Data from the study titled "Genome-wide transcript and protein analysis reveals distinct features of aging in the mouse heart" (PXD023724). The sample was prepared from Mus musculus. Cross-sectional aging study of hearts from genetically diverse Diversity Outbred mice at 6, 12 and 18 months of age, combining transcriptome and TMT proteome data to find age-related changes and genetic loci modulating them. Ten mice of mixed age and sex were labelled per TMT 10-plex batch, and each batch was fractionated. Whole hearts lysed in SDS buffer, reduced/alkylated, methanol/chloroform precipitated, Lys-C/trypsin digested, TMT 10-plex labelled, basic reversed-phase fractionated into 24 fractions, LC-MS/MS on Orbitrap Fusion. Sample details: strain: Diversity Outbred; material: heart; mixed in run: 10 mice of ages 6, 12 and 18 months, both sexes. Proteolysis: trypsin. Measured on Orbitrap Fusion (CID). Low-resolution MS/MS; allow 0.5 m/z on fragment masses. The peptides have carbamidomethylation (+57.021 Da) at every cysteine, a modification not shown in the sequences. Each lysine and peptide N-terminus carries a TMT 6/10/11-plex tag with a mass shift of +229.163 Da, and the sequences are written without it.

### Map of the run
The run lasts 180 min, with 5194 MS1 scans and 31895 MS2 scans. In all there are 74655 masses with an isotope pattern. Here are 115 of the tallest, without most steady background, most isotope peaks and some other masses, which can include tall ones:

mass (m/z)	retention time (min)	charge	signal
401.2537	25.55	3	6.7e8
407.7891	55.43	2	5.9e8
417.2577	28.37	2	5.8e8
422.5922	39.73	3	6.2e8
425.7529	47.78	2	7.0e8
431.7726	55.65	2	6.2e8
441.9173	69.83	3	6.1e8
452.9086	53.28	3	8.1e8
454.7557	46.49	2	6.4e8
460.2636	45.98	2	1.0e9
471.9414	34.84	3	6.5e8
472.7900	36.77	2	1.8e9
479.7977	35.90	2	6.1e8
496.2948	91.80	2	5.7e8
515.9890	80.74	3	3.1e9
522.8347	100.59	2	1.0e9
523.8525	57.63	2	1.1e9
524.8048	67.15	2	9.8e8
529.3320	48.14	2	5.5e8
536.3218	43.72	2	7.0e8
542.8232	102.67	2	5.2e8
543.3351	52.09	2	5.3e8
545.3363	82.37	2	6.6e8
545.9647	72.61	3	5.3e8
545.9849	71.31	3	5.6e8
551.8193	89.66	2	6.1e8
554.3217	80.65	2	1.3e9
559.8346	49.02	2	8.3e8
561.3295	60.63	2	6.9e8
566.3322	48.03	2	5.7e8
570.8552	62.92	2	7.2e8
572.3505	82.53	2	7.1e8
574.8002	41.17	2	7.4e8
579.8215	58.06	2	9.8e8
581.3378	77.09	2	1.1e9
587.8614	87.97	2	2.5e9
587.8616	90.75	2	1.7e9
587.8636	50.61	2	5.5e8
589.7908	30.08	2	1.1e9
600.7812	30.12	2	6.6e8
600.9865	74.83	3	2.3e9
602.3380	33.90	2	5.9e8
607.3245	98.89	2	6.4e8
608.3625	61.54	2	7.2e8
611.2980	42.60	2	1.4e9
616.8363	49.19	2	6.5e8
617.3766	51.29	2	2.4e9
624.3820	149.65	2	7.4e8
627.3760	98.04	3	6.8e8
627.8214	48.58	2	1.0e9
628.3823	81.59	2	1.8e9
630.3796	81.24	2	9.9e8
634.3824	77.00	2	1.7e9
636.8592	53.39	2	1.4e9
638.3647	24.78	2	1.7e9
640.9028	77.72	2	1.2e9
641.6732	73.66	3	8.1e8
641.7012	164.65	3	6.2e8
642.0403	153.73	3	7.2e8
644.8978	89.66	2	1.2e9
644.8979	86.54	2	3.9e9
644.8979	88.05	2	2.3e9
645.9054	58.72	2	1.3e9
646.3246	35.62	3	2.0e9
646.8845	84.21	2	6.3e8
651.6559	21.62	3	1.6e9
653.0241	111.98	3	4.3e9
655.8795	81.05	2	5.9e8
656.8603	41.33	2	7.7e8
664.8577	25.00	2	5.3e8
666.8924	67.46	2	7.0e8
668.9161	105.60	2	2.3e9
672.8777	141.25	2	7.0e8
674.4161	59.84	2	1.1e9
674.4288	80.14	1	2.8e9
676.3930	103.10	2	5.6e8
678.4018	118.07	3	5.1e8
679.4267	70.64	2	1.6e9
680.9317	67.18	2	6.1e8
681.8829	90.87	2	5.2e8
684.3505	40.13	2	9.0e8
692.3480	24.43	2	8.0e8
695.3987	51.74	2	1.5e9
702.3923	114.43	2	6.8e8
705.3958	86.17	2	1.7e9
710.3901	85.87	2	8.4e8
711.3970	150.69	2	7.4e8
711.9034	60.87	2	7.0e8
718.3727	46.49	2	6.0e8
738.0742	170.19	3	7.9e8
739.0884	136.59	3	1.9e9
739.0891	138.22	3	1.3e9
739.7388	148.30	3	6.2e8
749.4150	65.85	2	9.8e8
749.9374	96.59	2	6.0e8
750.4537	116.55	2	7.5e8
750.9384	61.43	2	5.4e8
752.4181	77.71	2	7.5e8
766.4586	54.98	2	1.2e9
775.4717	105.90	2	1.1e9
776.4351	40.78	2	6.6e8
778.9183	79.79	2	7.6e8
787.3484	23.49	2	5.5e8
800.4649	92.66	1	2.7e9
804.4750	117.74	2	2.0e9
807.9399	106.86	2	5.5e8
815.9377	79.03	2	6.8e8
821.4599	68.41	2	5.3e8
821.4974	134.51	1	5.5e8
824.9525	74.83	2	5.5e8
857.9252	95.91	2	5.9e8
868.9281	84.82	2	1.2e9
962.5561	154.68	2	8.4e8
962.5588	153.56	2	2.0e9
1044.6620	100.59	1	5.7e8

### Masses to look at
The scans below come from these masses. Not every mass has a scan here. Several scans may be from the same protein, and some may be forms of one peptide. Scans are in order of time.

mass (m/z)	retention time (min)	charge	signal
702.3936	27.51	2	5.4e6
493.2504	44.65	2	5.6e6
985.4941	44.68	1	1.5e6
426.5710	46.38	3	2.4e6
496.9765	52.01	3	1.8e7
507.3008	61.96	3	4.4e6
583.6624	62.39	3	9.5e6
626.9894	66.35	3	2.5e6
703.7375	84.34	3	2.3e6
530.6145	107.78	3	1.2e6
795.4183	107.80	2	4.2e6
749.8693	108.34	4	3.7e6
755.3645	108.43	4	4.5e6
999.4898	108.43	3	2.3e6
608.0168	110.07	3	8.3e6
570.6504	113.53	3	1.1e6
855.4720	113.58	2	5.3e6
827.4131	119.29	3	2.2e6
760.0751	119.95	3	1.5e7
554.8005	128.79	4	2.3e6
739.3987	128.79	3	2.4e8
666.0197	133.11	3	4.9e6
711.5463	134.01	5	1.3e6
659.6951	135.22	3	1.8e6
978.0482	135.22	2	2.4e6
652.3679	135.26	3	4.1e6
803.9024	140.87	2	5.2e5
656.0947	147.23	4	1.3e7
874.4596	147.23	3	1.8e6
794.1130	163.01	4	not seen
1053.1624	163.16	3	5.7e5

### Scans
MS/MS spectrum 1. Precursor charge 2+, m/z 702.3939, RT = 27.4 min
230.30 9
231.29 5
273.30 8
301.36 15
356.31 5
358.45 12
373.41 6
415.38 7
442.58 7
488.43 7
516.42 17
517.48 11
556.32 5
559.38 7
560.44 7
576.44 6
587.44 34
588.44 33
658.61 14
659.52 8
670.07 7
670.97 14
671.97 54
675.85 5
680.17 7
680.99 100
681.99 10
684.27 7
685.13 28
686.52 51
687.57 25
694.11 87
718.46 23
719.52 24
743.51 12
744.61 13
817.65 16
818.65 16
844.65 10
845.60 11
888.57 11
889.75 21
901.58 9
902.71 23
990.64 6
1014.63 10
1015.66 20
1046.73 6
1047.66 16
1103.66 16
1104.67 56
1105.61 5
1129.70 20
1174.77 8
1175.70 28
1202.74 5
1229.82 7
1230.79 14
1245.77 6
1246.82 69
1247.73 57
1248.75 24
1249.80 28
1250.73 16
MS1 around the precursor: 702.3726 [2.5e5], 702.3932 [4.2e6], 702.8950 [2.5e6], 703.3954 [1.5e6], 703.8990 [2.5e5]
Leading candidate: AGGTAVGTGLNTR
Probability correct: 0.99
Other candidates: nothing close
Identified fragments:
ion	m/z
a1	273.30
b1	301.36
b2	358.45
y3-NH3	373.41
b3	415.38
a4	488.43
b4	516.42
a5	559.38
y5	560.44
b5	587.44
b6	686.52
b6 M+1	687.57
y7	718.46
b7	743.51
y8	817.65
b8	844.65
y9	888.57
b9	901.58
b10	1014.63
y11	1046.73
y12	1103.66
b12	1229.82

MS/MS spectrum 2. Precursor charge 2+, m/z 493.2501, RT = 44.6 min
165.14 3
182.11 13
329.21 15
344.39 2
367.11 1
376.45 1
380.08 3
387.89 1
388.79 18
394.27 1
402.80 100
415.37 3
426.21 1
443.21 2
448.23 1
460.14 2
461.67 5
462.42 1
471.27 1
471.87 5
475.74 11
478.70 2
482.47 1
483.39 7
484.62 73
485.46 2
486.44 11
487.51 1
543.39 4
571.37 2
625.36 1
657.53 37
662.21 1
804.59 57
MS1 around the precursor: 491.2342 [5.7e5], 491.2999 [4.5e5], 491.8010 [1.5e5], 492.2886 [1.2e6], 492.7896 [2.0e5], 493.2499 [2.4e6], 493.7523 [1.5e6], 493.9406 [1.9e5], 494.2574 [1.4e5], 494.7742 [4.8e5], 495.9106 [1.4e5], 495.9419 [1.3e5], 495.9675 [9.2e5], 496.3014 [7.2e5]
Leading candidate: NAAGNFY
Probability correct: 0.99
Other candidates: nothing close
Identified fragments:
ion	m/z
y1-NH3	165.14
y1	182.11
y2	329.21
b2	415.37
y3	443.21
y4-NH3	483.39
parent-H2O(2+)	484.62
b3	486.44
b3 M+1	487.51
b4	543.39
b5	657.53
b6	804.59

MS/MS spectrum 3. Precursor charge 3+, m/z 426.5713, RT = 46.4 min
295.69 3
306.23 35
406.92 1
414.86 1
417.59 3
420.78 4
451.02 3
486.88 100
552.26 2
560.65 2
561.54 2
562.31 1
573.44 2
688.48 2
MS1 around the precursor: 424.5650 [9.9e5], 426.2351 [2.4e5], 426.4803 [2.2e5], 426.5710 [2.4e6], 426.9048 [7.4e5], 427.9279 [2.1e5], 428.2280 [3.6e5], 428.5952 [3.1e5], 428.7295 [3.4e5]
Leading candidate: GFRPGLDMR
Probability correct: 0.95
Other candidates: nothing close
Identified fragments:
ion	m/z
b3(2+)	295.69
y2	306.23
b7(2+)	486.88
b8(2+)	552.26
y6	688.48

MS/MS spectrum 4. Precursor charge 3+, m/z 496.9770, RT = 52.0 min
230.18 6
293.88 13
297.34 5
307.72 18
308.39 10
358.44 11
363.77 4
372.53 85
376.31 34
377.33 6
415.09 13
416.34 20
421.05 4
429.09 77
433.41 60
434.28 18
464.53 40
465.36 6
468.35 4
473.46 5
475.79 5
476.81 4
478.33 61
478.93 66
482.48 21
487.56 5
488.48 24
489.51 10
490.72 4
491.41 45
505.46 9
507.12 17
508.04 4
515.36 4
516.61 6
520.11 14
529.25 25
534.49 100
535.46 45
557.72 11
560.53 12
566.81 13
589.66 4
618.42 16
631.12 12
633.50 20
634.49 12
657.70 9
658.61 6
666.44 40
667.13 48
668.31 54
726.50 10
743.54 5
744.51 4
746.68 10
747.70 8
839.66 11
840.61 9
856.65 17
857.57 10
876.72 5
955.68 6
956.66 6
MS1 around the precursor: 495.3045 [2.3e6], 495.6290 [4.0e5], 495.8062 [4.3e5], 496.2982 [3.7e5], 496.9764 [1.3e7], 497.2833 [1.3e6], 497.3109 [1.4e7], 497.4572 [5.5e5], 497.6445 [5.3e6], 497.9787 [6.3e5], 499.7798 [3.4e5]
Leading candidate: RVEELVTGK
Probability correct: 0.99
Other candidates: nothing close
Identified fragments:
ion	m/z
b3(2+)	307.72
a1 or y1-H2O	358.44
b4(2+)	372.53
y1	376.31
y1 M+1	377.33
y2-NH3	416.34
b5(2+)	429.09
y2	433.41
y2 M+1	434.28
b2-NH3	468.35
b6(2+)	478.33
parent-H2O(3+)	491.41
b7-H2O(2+)	520.11
b7(2+)	529.25
y3	534.49
y3 M+1	535.46
b8(2+)	557.72
y4	633.50
b4-NH3	726.50
b4	743.54
y5	746.68
b5	856.65
b5 M+1	857.57
b6	955.68

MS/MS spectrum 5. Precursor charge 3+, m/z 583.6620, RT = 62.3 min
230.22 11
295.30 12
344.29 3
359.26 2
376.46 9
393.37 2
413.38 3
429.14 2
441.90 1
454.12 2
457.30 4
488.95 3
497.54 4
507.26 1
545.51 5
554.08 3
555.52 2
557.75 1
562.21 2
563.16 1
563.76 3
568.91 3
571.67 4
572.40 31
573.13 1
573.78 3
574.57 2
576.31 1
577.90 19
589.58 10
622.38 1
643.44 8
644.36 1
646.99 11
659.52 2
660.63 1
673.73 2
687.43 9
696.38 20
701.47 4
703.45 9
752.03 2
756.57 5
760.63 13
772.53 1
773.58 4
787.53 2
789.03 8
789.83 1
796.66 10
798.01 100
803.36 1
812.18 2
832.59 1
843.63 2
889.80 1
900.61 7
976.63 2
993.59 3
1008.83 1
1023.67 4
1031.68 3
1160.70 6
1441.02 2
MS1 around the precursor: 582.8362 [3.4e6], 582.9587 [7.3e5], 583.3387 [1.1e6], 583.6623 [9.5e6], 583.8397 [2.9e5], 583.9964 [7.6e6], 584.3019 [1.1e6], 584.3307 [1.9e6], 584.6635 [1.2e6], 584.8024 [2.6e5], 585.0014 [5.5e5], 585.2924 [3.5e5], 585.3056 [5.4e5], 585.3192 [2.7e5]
Leading candidate: NIDALSGMEGRK
Probability correct: 0.99
Other candidates: nothing close
Identified fragments:
ion	m/z
y3(2+)	295.30
b1	344.29
y1	376.46
y9(3+)	393.37
b6-H2O(2+)	413.38
b2	457.30
y7(2+)	497.54
y8(2+)	554.08
b3	572.40
parent-H2O(3+)	577.90
y3 or y9(2+)	589.58
b4	643.44
b4 M+1	644.36
y10(2+)	646.99
b11(2+)	687.43
y4-NH3	701.47
y11(2+)	703.45
b5	756.57
b7	900.61
y7	993.59
b8	1031.68
b9	1160.70

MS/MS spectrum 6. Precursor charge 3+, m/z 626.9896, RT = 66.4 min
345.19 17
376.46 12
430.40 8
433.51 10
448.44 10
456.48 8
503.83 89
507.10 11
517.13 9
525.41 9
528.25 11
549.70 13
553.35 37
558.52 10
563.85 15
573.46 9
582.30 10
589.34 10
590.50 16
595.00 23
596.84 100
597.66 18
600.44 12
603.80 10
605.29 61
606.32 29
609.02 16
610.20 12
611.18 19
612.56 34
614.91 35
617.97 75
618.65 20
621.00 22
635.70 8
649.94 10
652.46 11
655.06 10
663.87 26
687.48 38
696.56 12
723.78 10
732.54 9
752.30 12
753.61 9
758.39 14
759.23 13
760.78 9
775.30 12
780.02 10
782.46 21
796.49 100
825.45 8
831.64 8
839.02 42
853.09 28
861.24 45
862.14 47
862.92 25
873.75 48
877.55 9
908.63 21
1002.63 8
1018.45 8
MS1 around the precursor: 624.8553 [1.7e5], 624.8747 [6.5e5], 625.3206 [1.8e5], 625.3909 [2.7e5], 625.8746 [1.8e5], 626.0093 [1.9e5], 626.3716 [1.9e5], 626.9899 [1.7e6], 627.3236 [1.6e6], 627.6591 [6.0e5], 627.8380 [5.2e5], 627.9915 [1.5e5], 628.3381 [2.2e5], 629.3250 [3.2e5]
Leading candidate: not identified

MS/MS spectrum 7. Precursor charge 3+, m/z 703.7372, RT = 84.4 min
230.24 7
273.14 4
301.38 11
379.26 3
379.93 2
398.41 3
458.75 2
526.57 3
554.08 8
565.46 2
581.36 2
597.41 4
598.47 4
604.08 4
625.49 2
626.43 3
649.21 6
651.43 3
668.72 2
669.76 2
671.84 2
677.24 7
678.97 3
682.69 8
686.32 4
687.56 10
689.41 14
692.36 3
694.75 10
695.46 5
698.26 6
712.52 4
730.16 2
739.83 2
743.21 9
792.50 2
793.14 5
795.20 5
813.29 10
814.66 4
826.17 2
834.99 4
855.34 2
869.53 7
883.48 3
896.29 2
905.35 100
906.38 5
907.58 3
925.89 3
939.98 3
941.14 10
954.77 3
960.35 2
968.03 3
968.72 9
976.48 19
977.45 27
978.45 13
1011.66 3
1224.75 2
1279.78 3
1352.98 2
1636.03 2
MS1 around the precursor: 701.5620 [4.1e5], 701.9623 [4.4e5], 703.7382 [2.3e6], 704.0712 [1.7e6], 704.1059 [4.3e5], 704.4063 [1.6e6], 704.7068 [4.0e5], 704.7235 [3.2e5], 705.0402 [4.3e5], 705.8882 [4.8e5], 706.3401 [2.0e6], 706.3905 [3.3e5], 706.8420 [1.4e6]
Leading candidate: APQVSTPTLVEAARNLGR
Probability correct: 0.99
Other candidates: nothing close
Identified fragments:
ion	m/z
y4(2+)	230.24
a1	273.14
b1	301.38
y7(2+)	379.26
b4	625.49
y6	686.32
y14(2+)	743.21
y15(2+)	792.50
b6	813.29
b14(2+)	826.17
y17(2+)	905.35
b17(2+)	968.03
b8	1011.66

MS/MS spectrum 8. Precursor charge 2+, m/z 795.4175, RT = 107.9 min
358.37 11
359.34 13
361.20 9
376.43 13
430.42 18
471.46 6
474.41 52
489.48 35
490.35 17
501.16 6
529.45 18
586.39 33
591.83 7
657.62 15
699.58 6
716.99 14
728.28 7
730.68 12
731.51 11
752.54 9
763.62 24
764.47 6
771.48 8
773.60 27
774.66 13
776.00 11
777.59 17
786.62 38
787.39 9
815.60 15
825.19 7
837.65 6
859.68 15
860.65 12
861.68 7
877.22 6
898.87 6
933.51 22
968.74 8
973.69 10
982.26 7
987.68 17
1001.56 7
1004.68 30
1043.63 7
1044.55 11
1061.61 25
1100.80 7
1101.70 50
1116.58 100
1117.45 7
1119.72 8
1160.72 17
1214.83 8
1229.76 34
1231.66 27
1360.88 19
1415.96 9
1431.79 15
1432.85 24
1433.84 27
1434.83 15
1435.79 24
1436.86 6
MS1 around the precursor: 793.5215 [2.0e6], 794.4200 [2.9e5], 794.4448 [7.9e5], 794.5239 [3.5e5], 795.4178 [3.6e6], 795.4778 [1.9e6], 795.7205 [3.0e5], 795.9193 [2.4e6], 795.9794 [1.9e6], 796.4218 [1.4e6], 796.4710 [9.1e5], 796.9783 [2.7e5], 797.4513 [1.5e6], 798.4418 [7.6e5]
Leading candidate: EAVQGTWDLWR
Probability correct: 0.99
Other candidates: nothing close
Identified fragments:
ion	m/z
b1	359.34
y2	361.20
b2	430.42
y3	474.41
b3	529.45
b4	657.62
parent-H2O(2+)	786.62
b6	815.60
y7	933.51
a7	973.69
b7	1001.56
y8-H2O	1043.63
y8	1061.61
b8	1116.58
b8 M+1	1117.45
y9	1160.72
b9	1229.76
y10	1231.66
b10	1415.96

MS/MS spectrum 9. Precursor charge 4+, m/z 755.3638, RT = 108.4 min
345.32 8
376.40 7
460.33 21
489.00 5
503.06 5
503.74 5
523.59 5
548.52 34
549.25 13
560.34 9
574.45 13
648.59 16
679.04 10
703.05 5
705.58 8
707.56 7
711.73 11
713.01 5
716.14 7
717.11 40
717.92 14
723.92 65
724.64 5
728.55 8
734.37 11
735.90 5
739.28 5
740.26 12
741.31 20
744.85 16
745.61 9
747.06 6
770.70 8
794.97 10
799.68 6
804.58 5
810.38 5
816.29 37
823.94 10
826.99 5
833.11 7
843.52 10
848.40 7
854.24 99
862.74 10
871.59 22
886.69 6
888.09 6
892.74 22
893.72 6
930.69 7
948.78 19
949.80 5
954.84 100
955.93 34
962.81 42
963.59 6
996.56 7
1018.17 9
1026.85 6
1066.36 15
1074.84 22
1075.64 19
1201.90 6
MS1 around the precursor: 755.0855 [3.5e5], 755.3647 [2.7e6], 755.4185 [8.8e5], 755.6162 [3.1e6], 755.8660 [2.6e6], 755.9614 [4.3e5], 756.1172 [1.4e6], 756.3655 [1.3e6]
Leading candidate: no peptide assigned

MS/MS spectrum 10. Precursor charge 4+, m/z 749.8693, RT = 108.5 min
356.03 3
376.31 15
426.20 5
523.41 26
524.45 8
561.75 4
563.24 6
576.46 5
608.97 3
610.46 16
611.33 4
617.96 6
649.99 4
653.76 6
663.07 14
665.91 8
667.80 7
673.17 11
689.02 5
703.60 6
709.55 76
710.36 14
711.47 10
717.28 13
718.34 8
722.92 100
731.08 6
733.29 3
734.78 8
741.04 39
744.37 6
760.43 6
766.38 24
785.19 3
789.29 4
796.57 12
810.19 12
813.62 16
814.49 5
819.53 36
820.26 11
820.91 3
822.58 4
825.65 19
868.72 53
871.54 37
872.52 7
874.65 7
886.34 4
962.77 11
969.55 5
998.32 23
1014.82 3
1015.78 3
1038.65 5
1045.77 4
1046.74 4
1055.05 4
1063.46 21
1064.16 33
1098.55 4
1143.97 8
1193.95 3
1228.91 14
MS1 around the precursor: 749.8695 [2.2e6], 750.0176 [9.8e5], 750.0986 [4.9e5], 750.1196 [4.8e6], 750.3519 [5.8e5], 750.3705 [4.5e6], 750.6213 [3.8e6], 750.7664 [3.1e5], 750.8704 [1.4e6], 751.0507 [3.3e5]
Leading candidate: DDNPSLPPFERPEAEAMCTSFK
Probability correct: 0.90
Other candidates: nothing close
Identified fragments:
ion	m/z
y1	376.31
y2	523.41
y2 M+1	524.45
y3	610.46
y3 M+1	611.33
y16(3+)	709.55
y4	711.47
y12-H2O(2+)	819.53
y5 or b6	871.54
b15(2+)	962.77
b16(2+)	998.32
y16(2+) or b17(2+)	1063.46
b18(2+)	1143.97
b20-H2O(2+)	1228.91

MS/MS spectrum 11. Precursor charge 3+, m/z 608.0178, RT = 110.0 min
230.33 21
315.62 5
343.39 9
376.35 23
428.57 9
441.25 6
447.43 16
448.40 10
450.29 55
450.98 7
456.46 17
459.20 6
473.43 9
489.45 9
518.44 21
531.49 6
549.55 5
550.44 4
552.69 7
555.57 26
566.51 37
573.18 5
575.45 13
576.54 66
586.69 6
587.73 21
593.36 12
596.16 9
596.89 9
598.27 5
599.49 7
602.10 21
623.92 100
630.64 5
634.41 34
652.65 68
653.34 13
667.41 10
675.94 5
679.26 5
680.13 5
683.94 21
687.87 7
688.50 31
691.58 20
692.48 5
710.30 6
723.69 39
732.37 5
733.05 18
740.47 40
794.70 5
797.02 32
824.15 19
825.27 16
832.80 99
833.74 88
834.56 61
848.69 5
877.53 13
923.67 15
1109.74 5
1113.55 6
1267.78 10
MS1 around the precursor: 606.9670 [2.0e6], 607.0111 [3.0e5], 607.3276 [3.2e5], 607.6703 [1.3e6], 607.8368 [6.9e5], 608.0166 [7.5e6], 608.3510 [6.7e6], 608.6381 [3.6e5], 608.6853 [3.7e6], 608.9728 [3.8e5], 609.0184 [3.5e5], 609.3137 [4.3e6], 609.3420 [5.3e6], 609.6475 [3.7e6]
Leading candidate: LLVPAAEGEDSLK with a sodium ion in place of a proton (+21.982 Da) (unlocalised)
Probability correct: 0.90
Other candidates: nothing close
Identified fragments:
ion	m/z
b1	343.39
y1	376.35
a2	428.57
y6(2+)	450.29
b2	456.46
y2	489.45
b3	555.57
b9(2+)	566.51
y3	576.54
b10(2+)	623.92
y10(2+)	634.41
b4	652.65
b11(2+)	667.41
y11(2+)	683.94
y4	691.58
y4 M+1	692.48
b5	723.69
y12(2+)	740.47
b6	794.70
b7	923.67
y10	1267.78

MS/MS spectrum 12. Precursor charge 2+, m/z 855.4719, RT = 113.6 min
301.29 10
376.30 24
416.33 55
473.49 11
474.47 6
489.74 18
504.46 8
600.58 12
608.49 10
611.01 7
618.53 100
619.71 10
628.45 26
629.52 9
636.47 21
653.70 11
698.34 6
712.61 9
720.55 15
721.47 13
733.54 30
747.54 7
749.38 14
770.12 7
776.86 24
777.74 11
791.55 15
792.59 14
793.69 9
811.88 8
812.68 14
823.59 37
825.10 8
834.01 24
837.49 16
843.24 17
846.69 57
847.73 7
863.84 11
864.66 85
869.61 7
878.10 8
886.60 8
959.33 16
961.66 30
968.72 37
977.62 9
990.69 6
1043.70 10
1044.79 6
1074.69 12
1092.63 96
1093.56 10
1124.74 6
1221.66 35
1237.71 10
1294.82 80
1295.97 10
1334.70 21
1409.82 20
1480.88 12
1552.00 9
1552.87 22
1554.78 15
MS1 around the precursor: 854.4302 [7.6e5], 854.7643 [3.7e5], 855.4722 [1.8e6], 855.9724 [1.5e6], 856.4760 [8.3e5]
Leading candidate: ADGYIDLDELK
Probability correct: 0.99
Other candidates: nothing close
Identified fragments:
ion	m/z
b1	301.29
y1	376.30
b2	416.33
b3	473.49
y3-H2O	600.58
a4	608.49
y3	618.53
y3 M+1	619.71
b4	636.47
y4	733.54
b5	749.38
b6	864.66
y6	961.66
b7	977.62
y7	1074.69
b8	1092.63
b8 M+1	1093.56
b9	1221.66
y8	1237.71
y9	1294.82
y9 M+1	1295.97
b10	1334.70
y10	1409.82

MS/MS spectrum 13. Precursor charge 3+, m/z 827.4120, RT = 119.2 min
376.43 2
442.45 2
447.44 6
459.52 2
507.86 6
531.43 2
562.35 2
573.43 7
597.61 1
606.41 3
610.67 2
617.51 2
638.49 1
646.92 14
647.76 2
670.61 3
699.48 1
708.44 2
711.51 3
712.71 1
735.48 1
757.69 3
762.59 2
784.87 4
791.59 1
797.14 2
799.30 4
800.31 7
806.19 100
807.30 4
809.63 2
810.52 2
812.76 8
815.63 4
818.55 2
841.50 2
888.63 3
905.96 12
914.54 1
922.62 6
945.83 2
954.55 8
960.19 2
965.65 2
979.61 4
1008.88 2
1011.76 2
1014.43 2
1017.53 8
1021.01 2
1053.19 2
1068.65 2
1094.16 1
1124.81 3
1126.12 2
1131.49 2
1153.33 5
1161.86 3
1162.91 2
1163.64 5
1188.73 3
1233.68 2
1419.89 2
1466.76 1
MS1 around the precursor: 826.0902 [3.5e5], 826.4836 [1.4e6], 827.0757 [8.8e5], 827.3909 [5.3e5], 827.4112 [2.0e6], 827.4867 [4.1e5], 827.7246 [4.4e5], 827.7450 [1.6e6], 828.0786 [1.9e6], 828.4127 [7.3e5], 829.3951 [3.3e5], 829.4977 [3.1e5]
Leading candidate: NNDGRIDYDEFLEFM(+15.99)K
Probability correct: 0.99
Other candidates: nothing close
Identified fragments:
ion	m/z
y1	376.43
b7(2+)	507.86
b3	573.43
b9(2+)	646.92
y3	670.61
b10(2+)	711.51
b11(2+)	784.87
b13(2+)	905.96
y13(2+)	954.55
b14(2+)	979.61
b7	1014.43
y7	1188.73
y9	1466.76

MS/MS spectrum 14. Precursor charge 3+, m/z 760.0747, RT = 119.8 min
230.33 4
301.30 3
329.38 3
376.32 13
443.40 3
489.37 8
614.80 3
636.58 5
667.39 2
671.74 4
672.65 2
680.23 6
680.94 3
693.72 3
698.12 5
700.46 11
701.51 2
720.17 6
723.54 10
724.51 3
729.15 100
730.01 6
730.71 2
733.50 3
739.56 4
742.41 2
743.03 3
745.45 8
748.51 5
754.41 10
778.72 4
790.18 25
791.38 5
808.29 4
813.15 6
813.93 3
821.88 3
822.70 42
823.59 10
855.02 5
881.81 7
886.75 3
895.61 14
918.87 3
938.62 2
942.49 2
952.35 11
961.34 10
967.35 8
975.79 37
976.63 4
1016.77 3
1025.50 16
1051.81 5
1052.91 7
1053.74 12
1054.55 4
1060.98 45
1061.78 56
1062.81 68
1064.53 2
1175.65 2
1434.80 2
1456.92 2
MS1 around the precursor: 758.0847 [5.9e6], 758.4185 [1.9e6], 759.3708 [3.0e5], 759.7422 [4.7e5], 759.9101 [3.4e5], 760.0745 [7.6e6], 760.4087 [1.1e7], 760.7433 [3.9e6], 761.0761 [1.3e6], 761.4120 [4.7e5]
Leading candidate: VNQELAGYTGGDVSFIK + a sodium ion in place of a proton (+21.982 Da) (site open)
Probability correct: 0.90
Other candidates: nothing close
Identified fragments:
ion	m/z
a1	301.30
b1	329.38
y1	376.32
b2	443.40
y2	489.37
y3	636.58
y11(2+)	698.12
b4	700.46
b4 M+1	701.51
y4	723.54
b12(2+)	729.15
y12(2+)	733.50
parent-H2O(3+)	754.41
y13(2+)	790.18
b14(2+)	821.88
y5	822.70
y5 M+1	823.59
b15(2+)	895.61
b16(2+)	952.35
y16(2+)	975.79

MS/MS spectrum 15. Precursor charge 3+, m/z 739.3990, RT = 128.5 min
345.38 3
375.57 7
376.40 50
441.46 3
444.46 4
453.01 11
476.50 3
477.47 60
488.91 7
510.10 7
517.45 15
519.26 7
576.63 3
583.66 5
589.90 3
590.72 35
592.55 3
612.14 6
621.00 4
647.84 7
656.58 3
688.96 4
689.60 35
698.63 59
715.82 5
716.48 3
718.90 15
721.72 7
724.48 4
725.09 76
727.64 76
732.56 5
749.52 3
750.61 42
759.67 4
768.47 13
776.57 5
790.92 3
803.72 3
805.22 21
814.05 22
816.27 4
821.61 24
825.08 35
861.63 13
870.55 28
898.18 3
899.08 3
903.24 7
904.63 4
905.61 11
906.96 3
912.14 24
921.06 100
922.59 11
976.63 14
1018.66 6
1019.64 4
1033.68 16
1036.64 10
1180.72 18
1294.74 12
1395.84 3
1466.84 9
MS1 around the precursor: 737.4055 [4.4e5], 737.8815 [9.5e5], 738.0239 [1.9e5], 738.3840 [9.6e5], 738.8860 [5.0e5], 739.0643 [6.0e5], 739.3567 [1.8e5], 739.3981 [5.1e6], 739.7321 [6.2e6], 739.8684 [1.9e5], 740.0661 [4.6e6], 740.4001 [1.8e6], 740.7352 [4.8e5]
Leading candidate: AAFGLSEAGFNTACLTK
Probability correct: 0.99
Other candidates: nothing close
Identified fragments:
ion	m/z
y1	376.40
y2	477.47
b8(2+)	488.91
b9(2+)	517.45
y3 or b10(2+)	590.72
y8(2+)	592.55
y9(2+)	621.00
y10(2+)	656.58
b5 or b12-H2O(2+)	689.60
b12(2+)	698.63
b13-H2O(2+)	725.09
y4-H2O	732.56
y4	750.61
b6	776.57
b14-H2O(2+)	805.22
b14(2+)	814.05
y5	821.61
b15-H2O(2+)	861.63
b15(2+)	870.55
y6-H2O	904.63
b7	905.61
b16-H2O(2+)	912.14
b16(2+)	921.06
y6	922.59
b8	976.63
y7-H2O	1018.66
b9	1033.68
y7	1036.64
b10	1180.72
b11	1294.74
b12	1395.84
b13	1466.84

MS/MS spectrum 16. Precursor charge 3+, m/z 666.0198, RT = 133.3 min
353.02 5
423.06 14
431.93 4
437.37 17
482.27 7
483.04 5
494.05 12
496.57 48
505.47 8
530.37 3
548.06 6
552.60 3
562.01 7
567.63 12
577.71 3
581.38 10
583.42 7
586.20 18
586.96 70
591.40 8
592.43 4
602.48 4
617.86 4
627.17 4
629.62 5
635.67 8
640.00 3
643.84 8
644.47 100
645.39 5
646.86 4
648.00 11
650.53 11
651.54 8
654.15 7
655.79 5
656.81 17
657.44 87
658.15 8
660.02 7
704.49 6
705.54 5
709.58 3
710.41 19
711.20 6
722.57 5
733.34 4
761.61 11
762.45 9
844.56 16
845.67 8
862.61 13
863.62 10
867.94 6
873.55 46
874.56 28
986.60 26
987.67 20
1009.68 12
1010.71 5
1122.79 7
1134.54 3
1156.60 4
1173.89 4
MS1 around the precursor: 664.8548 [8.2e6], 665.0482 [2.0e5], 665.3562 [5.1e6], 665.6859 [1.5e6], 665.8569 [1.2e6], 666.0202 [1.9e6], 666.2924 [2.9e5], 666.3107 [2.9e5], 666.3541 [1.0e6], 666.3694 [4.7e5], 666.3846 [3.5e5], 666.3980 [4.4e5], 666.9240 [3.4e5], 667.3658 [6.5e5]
Leading candidate: DVFLGTFLYEYSRR picked at isotope +1
Probability correct: 0.90
Other candidates: nothing close
Identified fragments:
ion	m/z
y6(2+)	437.37
y7(2+)	494.05
b7-H2O(2+)	496.57
b7(2+)	505.47
b8(2+)	562.01
y8(2+)	567.63
y4	581.38
b3	591.40
b3 M+1	592.43
y9(2+)	617.86
b9(2+)	643.84
b4	704.49
y5	710.41
b5	761.61
b6-H2O	844.56
b6-H2O M+1	845.67
b6	862.61
y6	873.55
y6 M+1	874.56
y7	986.60
y7 M+1	987.67
b7	1009.68
b7 M+1	1010.71
b8	1122.79

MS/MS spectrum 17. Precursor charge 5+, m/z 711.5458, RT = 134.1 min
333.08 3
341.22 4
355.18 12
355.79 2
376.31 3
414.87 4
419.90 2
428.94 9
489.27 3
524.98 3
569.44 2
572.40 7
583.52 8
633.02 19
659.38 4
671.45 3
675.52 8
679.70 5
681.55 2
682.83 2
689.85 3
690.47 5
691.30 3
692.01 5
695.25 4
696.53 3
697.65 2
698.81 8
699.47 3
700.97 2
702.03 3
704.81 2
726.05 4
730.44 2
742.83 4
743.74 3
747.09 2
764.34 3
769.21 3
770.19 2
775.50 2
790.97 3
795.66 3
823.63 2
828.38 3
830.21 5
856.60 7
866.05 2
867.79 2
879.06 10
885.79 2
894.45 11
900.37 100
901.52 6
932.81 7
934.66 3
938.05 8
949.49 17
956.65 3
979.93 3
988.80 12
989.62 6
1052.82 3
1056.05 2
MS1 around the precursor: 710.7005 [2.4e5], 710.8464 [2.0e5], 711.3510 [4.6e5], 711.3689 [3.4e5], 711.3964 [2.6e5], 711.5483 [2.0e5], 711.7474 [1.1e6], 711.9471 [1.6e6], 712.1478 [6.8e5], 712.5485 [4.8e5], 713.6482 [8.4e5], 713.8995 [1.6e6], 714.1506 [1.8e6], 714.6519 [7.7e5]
Leading candidate: LNDHFPLVVWQTGSGTQTNM(+15.99)NVNEVISNR plus a calcium ion in place of two protons (+37.947 Da), site not determined
Probability correct: 0.40
Other candidates: nothing close
Identified fragments:
ion	m/z
b4(2+)	355.18
y3	376.31
b5(2+)	428.94
y4	489.27
b3	572.40
b9(2+)	633.02
b5	856.60
y16-H2O(2+)	900.37
y18(2+)	988.80

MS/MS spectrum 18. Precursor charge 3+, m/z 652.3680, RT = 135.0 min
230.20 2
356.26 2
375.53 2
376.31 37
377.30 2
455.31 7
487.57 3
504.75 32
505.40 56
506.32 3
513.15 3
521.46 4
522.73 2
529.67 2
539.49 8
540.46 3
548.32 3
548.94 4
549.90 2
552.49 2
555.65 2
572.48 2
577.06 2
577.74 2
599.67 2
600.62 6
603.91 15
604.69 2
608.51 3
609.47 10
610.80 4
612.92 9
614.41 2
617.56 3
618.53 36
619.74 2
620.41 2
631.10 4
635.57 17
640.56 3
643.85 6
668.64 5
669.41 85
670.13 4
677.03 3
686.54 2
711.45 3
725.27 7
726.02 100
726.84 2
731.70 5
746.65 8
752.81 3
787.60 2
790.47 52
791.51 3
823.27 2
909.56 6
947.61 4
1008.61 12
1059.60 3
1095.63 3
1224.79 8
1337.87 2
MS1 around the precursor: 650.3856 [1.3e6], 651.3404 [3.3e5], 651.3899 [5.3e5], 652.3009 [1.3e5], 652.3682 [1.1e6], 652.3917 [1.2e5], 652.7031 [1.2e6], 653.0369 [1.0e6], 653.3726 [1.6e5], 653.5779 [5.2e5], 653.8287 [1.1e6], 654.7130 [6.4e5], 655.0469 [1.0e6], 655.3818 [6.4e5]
Leading candidate: AGYPQYVSEILEK
Probability correct: 0.99
Other candidates: nothing close
Identified fragments:
ion	m/z
y1	376.31
y1 M+1	377.30
b6(2+)	455.31
b7(2+)	504.75
y2	505.40
y2 M+1	506.32
b3	521.46
b8-H2O(2+)	539.49
b9-H2O(2+)	603.91
b9(2+)	612.92
y3	618.53
y9(2+) or b10(2+)	669.41
b11(2+)	726.02
y4	731.70
b5	746.65
b12(2+)	790.47
b6	909.56
y6	947.61
b7	1008.61
b8	1095.63
b9	1224.79

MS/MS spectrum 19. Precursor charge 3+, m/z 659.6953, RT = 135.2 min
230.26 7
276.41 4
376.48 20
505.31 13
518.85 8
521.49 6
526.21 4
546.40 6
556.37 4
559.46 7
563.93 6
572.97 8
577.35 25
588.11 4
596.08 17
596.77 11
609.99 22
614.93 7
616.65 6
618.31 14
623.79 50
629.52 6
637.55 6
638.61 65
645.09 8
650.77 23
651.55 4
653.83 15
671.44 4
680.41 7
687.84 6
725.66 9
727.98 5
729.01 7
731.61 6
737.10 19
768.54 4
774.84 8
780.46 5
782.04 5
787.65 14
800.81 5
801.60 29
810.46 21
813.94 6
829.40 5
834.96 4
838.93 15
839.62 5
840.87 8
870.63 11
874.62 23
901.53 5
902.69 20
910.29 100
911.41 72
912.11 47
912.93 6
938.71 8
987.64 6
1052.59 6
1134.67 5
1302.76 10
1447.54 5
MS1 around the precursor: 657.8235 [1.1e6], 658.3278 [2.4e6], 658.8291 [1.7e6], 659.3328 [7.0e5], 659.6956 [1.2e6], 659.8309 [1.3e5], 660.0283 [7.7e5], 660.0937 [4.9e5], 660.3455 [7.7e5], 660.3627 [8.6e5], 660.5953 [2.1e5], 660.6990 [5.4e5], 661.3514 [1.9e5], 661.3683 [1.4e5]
Leading candidate: AGYPQYVSEILEK with a sodium ion in place of a proton (+21.982 Da); the site is not settled
Probability correct: 0.40
Other candidates: nothing close
Identified fragments:
ion	m/z
y1	376.48
y2	505.31
b9-H2O(2+)	614.93
y8(2+)	616.65
y3 or b4	618.31
b9(2+)	623.79
parent-H2O(3+)	653.83
b11-H2O(2+)	727.98
y10(2+)	729.01
y4	731.61
b11(2+)	737.10
b12(2+) or y11-H2O(2+)	801.60
y11(2+)	810.46
y12(2+)	838.93

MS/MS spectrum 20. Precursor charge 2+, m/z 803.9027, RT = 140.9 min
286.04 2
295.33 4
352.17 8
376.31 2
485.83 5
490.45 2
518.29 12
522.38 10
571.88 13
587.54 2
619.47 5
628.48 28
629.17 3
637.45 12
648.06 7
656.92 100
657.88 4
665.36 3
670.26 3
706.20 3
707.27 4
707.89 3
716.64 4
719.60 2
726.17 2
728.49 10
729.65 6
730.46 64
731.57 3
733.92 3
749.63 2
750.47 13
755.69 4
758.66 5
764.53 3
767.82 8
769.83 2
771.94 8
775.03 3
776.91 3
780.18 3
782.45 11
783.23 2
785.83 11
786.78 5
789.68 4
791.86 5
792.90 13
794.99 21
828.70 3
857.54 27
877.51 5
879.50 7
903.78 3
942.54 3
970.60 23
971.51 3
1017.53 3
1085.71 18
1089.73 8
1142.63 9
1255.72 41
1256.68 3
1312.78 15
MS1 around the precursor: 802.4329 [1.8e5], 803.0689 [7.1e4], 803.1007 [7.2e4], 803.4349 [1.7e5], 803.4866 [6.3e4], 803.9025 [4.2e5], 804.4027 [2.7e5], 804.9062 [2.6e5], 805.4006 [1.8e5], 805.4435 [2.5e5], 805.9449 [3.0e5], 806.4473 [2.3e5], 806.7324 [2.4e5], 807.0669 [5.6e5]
Leading candidate: CQPLELDGLGFE
Probability correct: 0.99
Other candidates: nothing close
Identified fragments:
ion	m/z
y2	295.33
y3	352.17
a2	490.45
b2	518.29
y5	522.38
a3	587.54
y6	637.45
b4	728.49
y7	750.47
parent-H2O(2+)	794.99
b5	857.54
y8	879.50
b6	970.60
b6 M+1	971.51
b7	1085.71
y10	1089.73
b8	1142.63
b9	1255.72
b9 M+1	1256.68
b10	1312.78

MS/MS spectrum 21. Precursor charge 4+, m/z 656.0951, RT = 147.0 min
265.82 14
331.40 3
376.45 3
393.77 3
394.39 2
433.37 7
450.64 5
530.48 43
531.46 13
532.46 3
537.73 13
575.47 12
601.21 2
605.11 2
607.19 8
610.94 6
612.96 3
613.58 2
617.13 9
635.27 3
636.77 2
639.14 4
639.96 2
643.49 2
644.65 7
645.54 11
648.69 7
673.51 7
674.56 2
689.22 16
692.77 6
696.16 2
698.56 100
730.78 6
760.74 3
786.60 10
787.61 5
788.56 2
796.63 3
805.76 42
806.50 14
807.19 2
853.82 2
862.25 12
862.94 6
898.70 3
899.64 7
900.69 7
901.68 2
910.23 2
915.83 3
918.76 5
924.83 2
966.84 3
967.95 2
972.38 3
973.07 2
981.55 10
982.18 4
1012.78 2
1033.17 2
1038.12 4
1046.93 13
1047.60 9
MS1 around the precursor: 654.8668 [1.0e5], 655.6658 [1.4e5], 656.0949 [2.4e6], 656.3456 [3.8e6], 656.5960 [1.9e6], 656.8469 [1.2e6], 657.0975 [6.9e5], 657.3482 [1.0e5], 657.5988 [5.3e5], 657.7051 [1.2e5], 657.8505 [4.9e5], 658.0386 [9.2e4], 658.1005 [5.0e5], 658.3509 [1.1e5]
Leading candidate: SGLGELILPENEPGSSIMPGK plus a calcium ion in place of two protons (+37.947 Da), site not determined
Probability correct: 0.90
Other candidates: nothing close
Identified fragments:
ion	m/z
y3(2+)	265.82
y4(2+)	331.40
y1	376.45
y2	433.37
y3	530.48
y3 M+1	531.46
b10-H2O(2+)	610.94
a5	645.54
b5	673.51
b5 M+1	674.56
b6	786.60
b6 M+1	787.61
y13(2+)	805.76
y14(2+)	862.25
b7	899.64
y15(2+)	918.76
b8	1012.78
b18(2+)	1046.93

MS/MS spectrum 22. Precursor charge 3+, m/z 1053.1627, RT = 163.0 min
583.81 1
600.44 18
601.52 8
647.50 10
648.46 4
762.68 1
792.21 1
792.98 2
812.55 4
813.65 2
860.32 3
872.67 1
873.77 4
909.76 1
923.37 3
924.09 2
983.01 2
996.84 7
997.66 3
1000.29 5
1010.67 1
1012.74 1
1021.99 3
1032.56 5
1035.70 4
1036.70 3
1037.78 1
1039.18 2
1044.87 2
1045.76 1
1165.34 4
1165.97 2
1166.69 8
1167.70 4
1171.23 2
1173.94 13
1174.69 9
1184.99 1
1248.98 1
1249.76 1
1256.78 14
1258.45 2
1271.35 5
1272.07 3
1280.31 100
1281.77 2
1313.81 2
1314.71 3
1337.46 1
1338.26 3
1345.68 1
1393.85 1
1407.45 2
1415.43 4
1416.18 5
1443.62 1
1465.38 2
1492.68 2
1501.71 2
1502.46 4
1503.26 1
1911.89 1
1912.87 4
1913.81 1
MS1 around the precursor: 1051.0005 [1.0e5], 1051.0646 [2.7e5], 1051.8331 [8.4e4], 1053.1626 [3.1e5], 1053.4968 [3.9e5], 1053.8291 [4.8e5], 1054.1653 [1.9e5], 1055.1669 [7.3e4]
Leading candidate: VGVDPDQETYINYVFPCFDSAQSVR and a sodium ion in place of a proton (+21.982 Da), position not fixed by the fragments
Probability correct: 0.40
Other candidates: nothing close
Identified fragments:
ion	m/z
b4	600.44
b4 M+1	601.52
y6	647.50
y6 M+1	648.46
b6	812.55
b6 M+1	813.65
b13(2+)	873.77
b15(2+)	996.84
y10	1166.69
y10 M+1	1167.70
y19(2+)	1173.94
y11	1313.81
y24(2+)	1415.43

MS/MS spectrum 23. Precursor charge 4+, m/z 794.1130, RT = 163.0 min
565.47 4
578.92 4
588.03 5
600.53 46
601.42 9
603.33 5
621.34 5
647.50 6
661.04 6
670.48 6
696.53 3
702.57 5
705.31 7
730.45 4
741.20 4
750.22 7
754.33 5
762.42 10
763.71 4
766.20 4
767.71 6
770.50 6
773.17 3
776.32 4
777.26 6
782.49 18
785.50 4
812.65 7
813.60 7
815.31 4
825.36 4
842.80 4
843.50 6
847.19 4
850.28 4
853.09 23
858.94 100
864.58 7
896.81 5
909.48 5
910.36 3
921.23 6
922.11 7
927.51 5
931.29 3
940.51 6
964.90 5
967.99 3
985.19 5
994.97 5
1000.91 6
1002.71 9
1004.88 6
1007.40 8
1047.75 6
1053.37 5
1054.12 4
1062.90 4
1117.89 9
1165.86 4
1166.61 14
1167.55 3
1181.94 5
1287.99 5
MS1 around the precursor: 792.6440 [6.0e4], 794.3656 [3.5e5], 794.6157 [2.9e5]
Leading candidate: unidentified

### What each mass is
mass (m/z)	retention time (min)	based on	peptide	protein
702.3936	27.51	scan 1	AGGTAVGTGLNTR	Fh
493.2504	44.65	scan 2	NAAGNFY	Aldh4a1
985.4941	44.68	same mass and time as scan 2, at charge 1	NAAGNFY	Aldh4a1
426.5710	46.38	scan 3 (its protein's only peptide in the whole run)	GFRPGLDMR	Ppfibp1 (rests on one peptide)
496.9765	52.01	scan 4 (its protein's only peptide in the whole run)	RVEELVTGK	Ankrd1 (rests on one peptide)
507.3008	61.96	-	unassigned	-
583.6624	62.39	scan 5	NIDALSGMEGRK	Tnni3
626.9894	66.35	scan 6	unassigned	-
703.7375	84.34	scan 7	APQVSTPTLVEAARNLGR	Alb
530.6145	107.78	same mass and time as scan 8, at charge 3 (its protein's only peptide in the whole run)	EAVQGTWDLWR	Saa4 (rests on one peptide)
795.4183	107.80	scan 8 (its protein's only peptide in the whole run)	EAVQGTWDLWR	Saa4 (rests on one peptide)
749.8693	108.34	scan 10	DDNPSLPPFERPEAEAMCTSFK	Alb
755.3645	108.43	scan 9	unassigned	-
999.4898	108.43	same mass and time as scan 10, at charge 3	DDNPSLPPFERPEAEAMCTSFK	Alb
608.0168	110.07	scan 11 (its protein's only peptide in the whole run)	LLVPAAEGEDSLK with a sodium ion in place of a proton (+21.982 Da) (unlocalised)	Qki (rests on one peptide)
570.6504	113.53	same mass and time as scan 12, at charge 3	ADGYIDLDELK	Tnnc1
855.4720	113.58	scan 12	ADGYIDLDELK	Tnnc1
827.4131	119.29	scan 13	NNDGRIDYDEFLEFM(+15.99)K	Tnnc1
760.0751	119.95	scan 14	VNQELAGYTGGDVSFIK with a sodium ion in place of a proton (+21.982 Da) (unlocalised)	Samm50
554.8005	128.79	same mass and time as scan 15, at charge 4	AAFGLSEAGFNTACLTK	Sdha
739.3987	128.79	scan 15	AAFGLSEAGFNTACLTK	Sdha
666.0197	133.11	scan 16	DVFLGTFLYEYSRR picked at isotope +1	Alb
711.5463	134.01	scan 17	LNDHFPLVVWQTGSGTQTNM(+15.99)NVNEVISNR and a calcium ion in place of two protons (+37.947 Da), position not fixed by the fragments (only a guess)	Fh, if the peptide is right
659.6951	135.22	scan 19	AGYPQYVSEILEK, carrying a sodium ion in place of a proton (+21.982 Da) at an undetermined site (only a guess)	Lrpprc, if the peptide is right
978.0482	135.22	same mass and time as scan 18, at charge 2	AGYPQYVSEILEK	Lrpprc
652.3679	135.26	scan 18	AGYPQYVSEILEK	Lrpprc
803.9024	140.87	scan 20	CQPLELDGLGFE	Tnni3
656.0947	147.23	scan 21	SGLGELILPENEPGSSIMPGK with a calcium ion in place of two protons (+37.947 Da) (unlocalised)	Fh
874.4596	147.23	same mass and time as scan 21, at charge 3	SGLGELILPENEPGSSIMPGK with a calcium ion in place of two protons (+37.947 Da) (unlocalised)	Fh
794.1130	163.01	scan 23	unassigned	-
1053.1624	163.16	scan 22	VGVDPDQETYINYVFPCFDSAQSVR with a sodium ion in place of a proton (+21.982 Da); the site is not settled (only a guess)	Lrpprc, if the peptide is right

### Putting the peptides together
- Scans 1 and 21: 2 peptides of Fumarate hydratase, mitochondrial (Fh, P97807). These scans cover residues 271-283 and 348-368 of its 507 residues. Scan 17 may belong here too.
- Scans 5 and 20: 2 peptides of Troponin I, cardiac muscle (Tnni3, P48787). These scans cover residues 81-92 and 195-206 of its 211 residues.
- Scans 7, 10 and 16: 3 peptides of Albumin (Alb, P07724). These scans cover residues 131-152, 348-361 and 439-456 of its 608 residues.
- Scans 12 and 13: 2 peptides of Troponin C, slow skeletal and cardiac muscles (Tnnc1, P19123). These scans cover residues 108-118 and 143-158 of its 161 residues.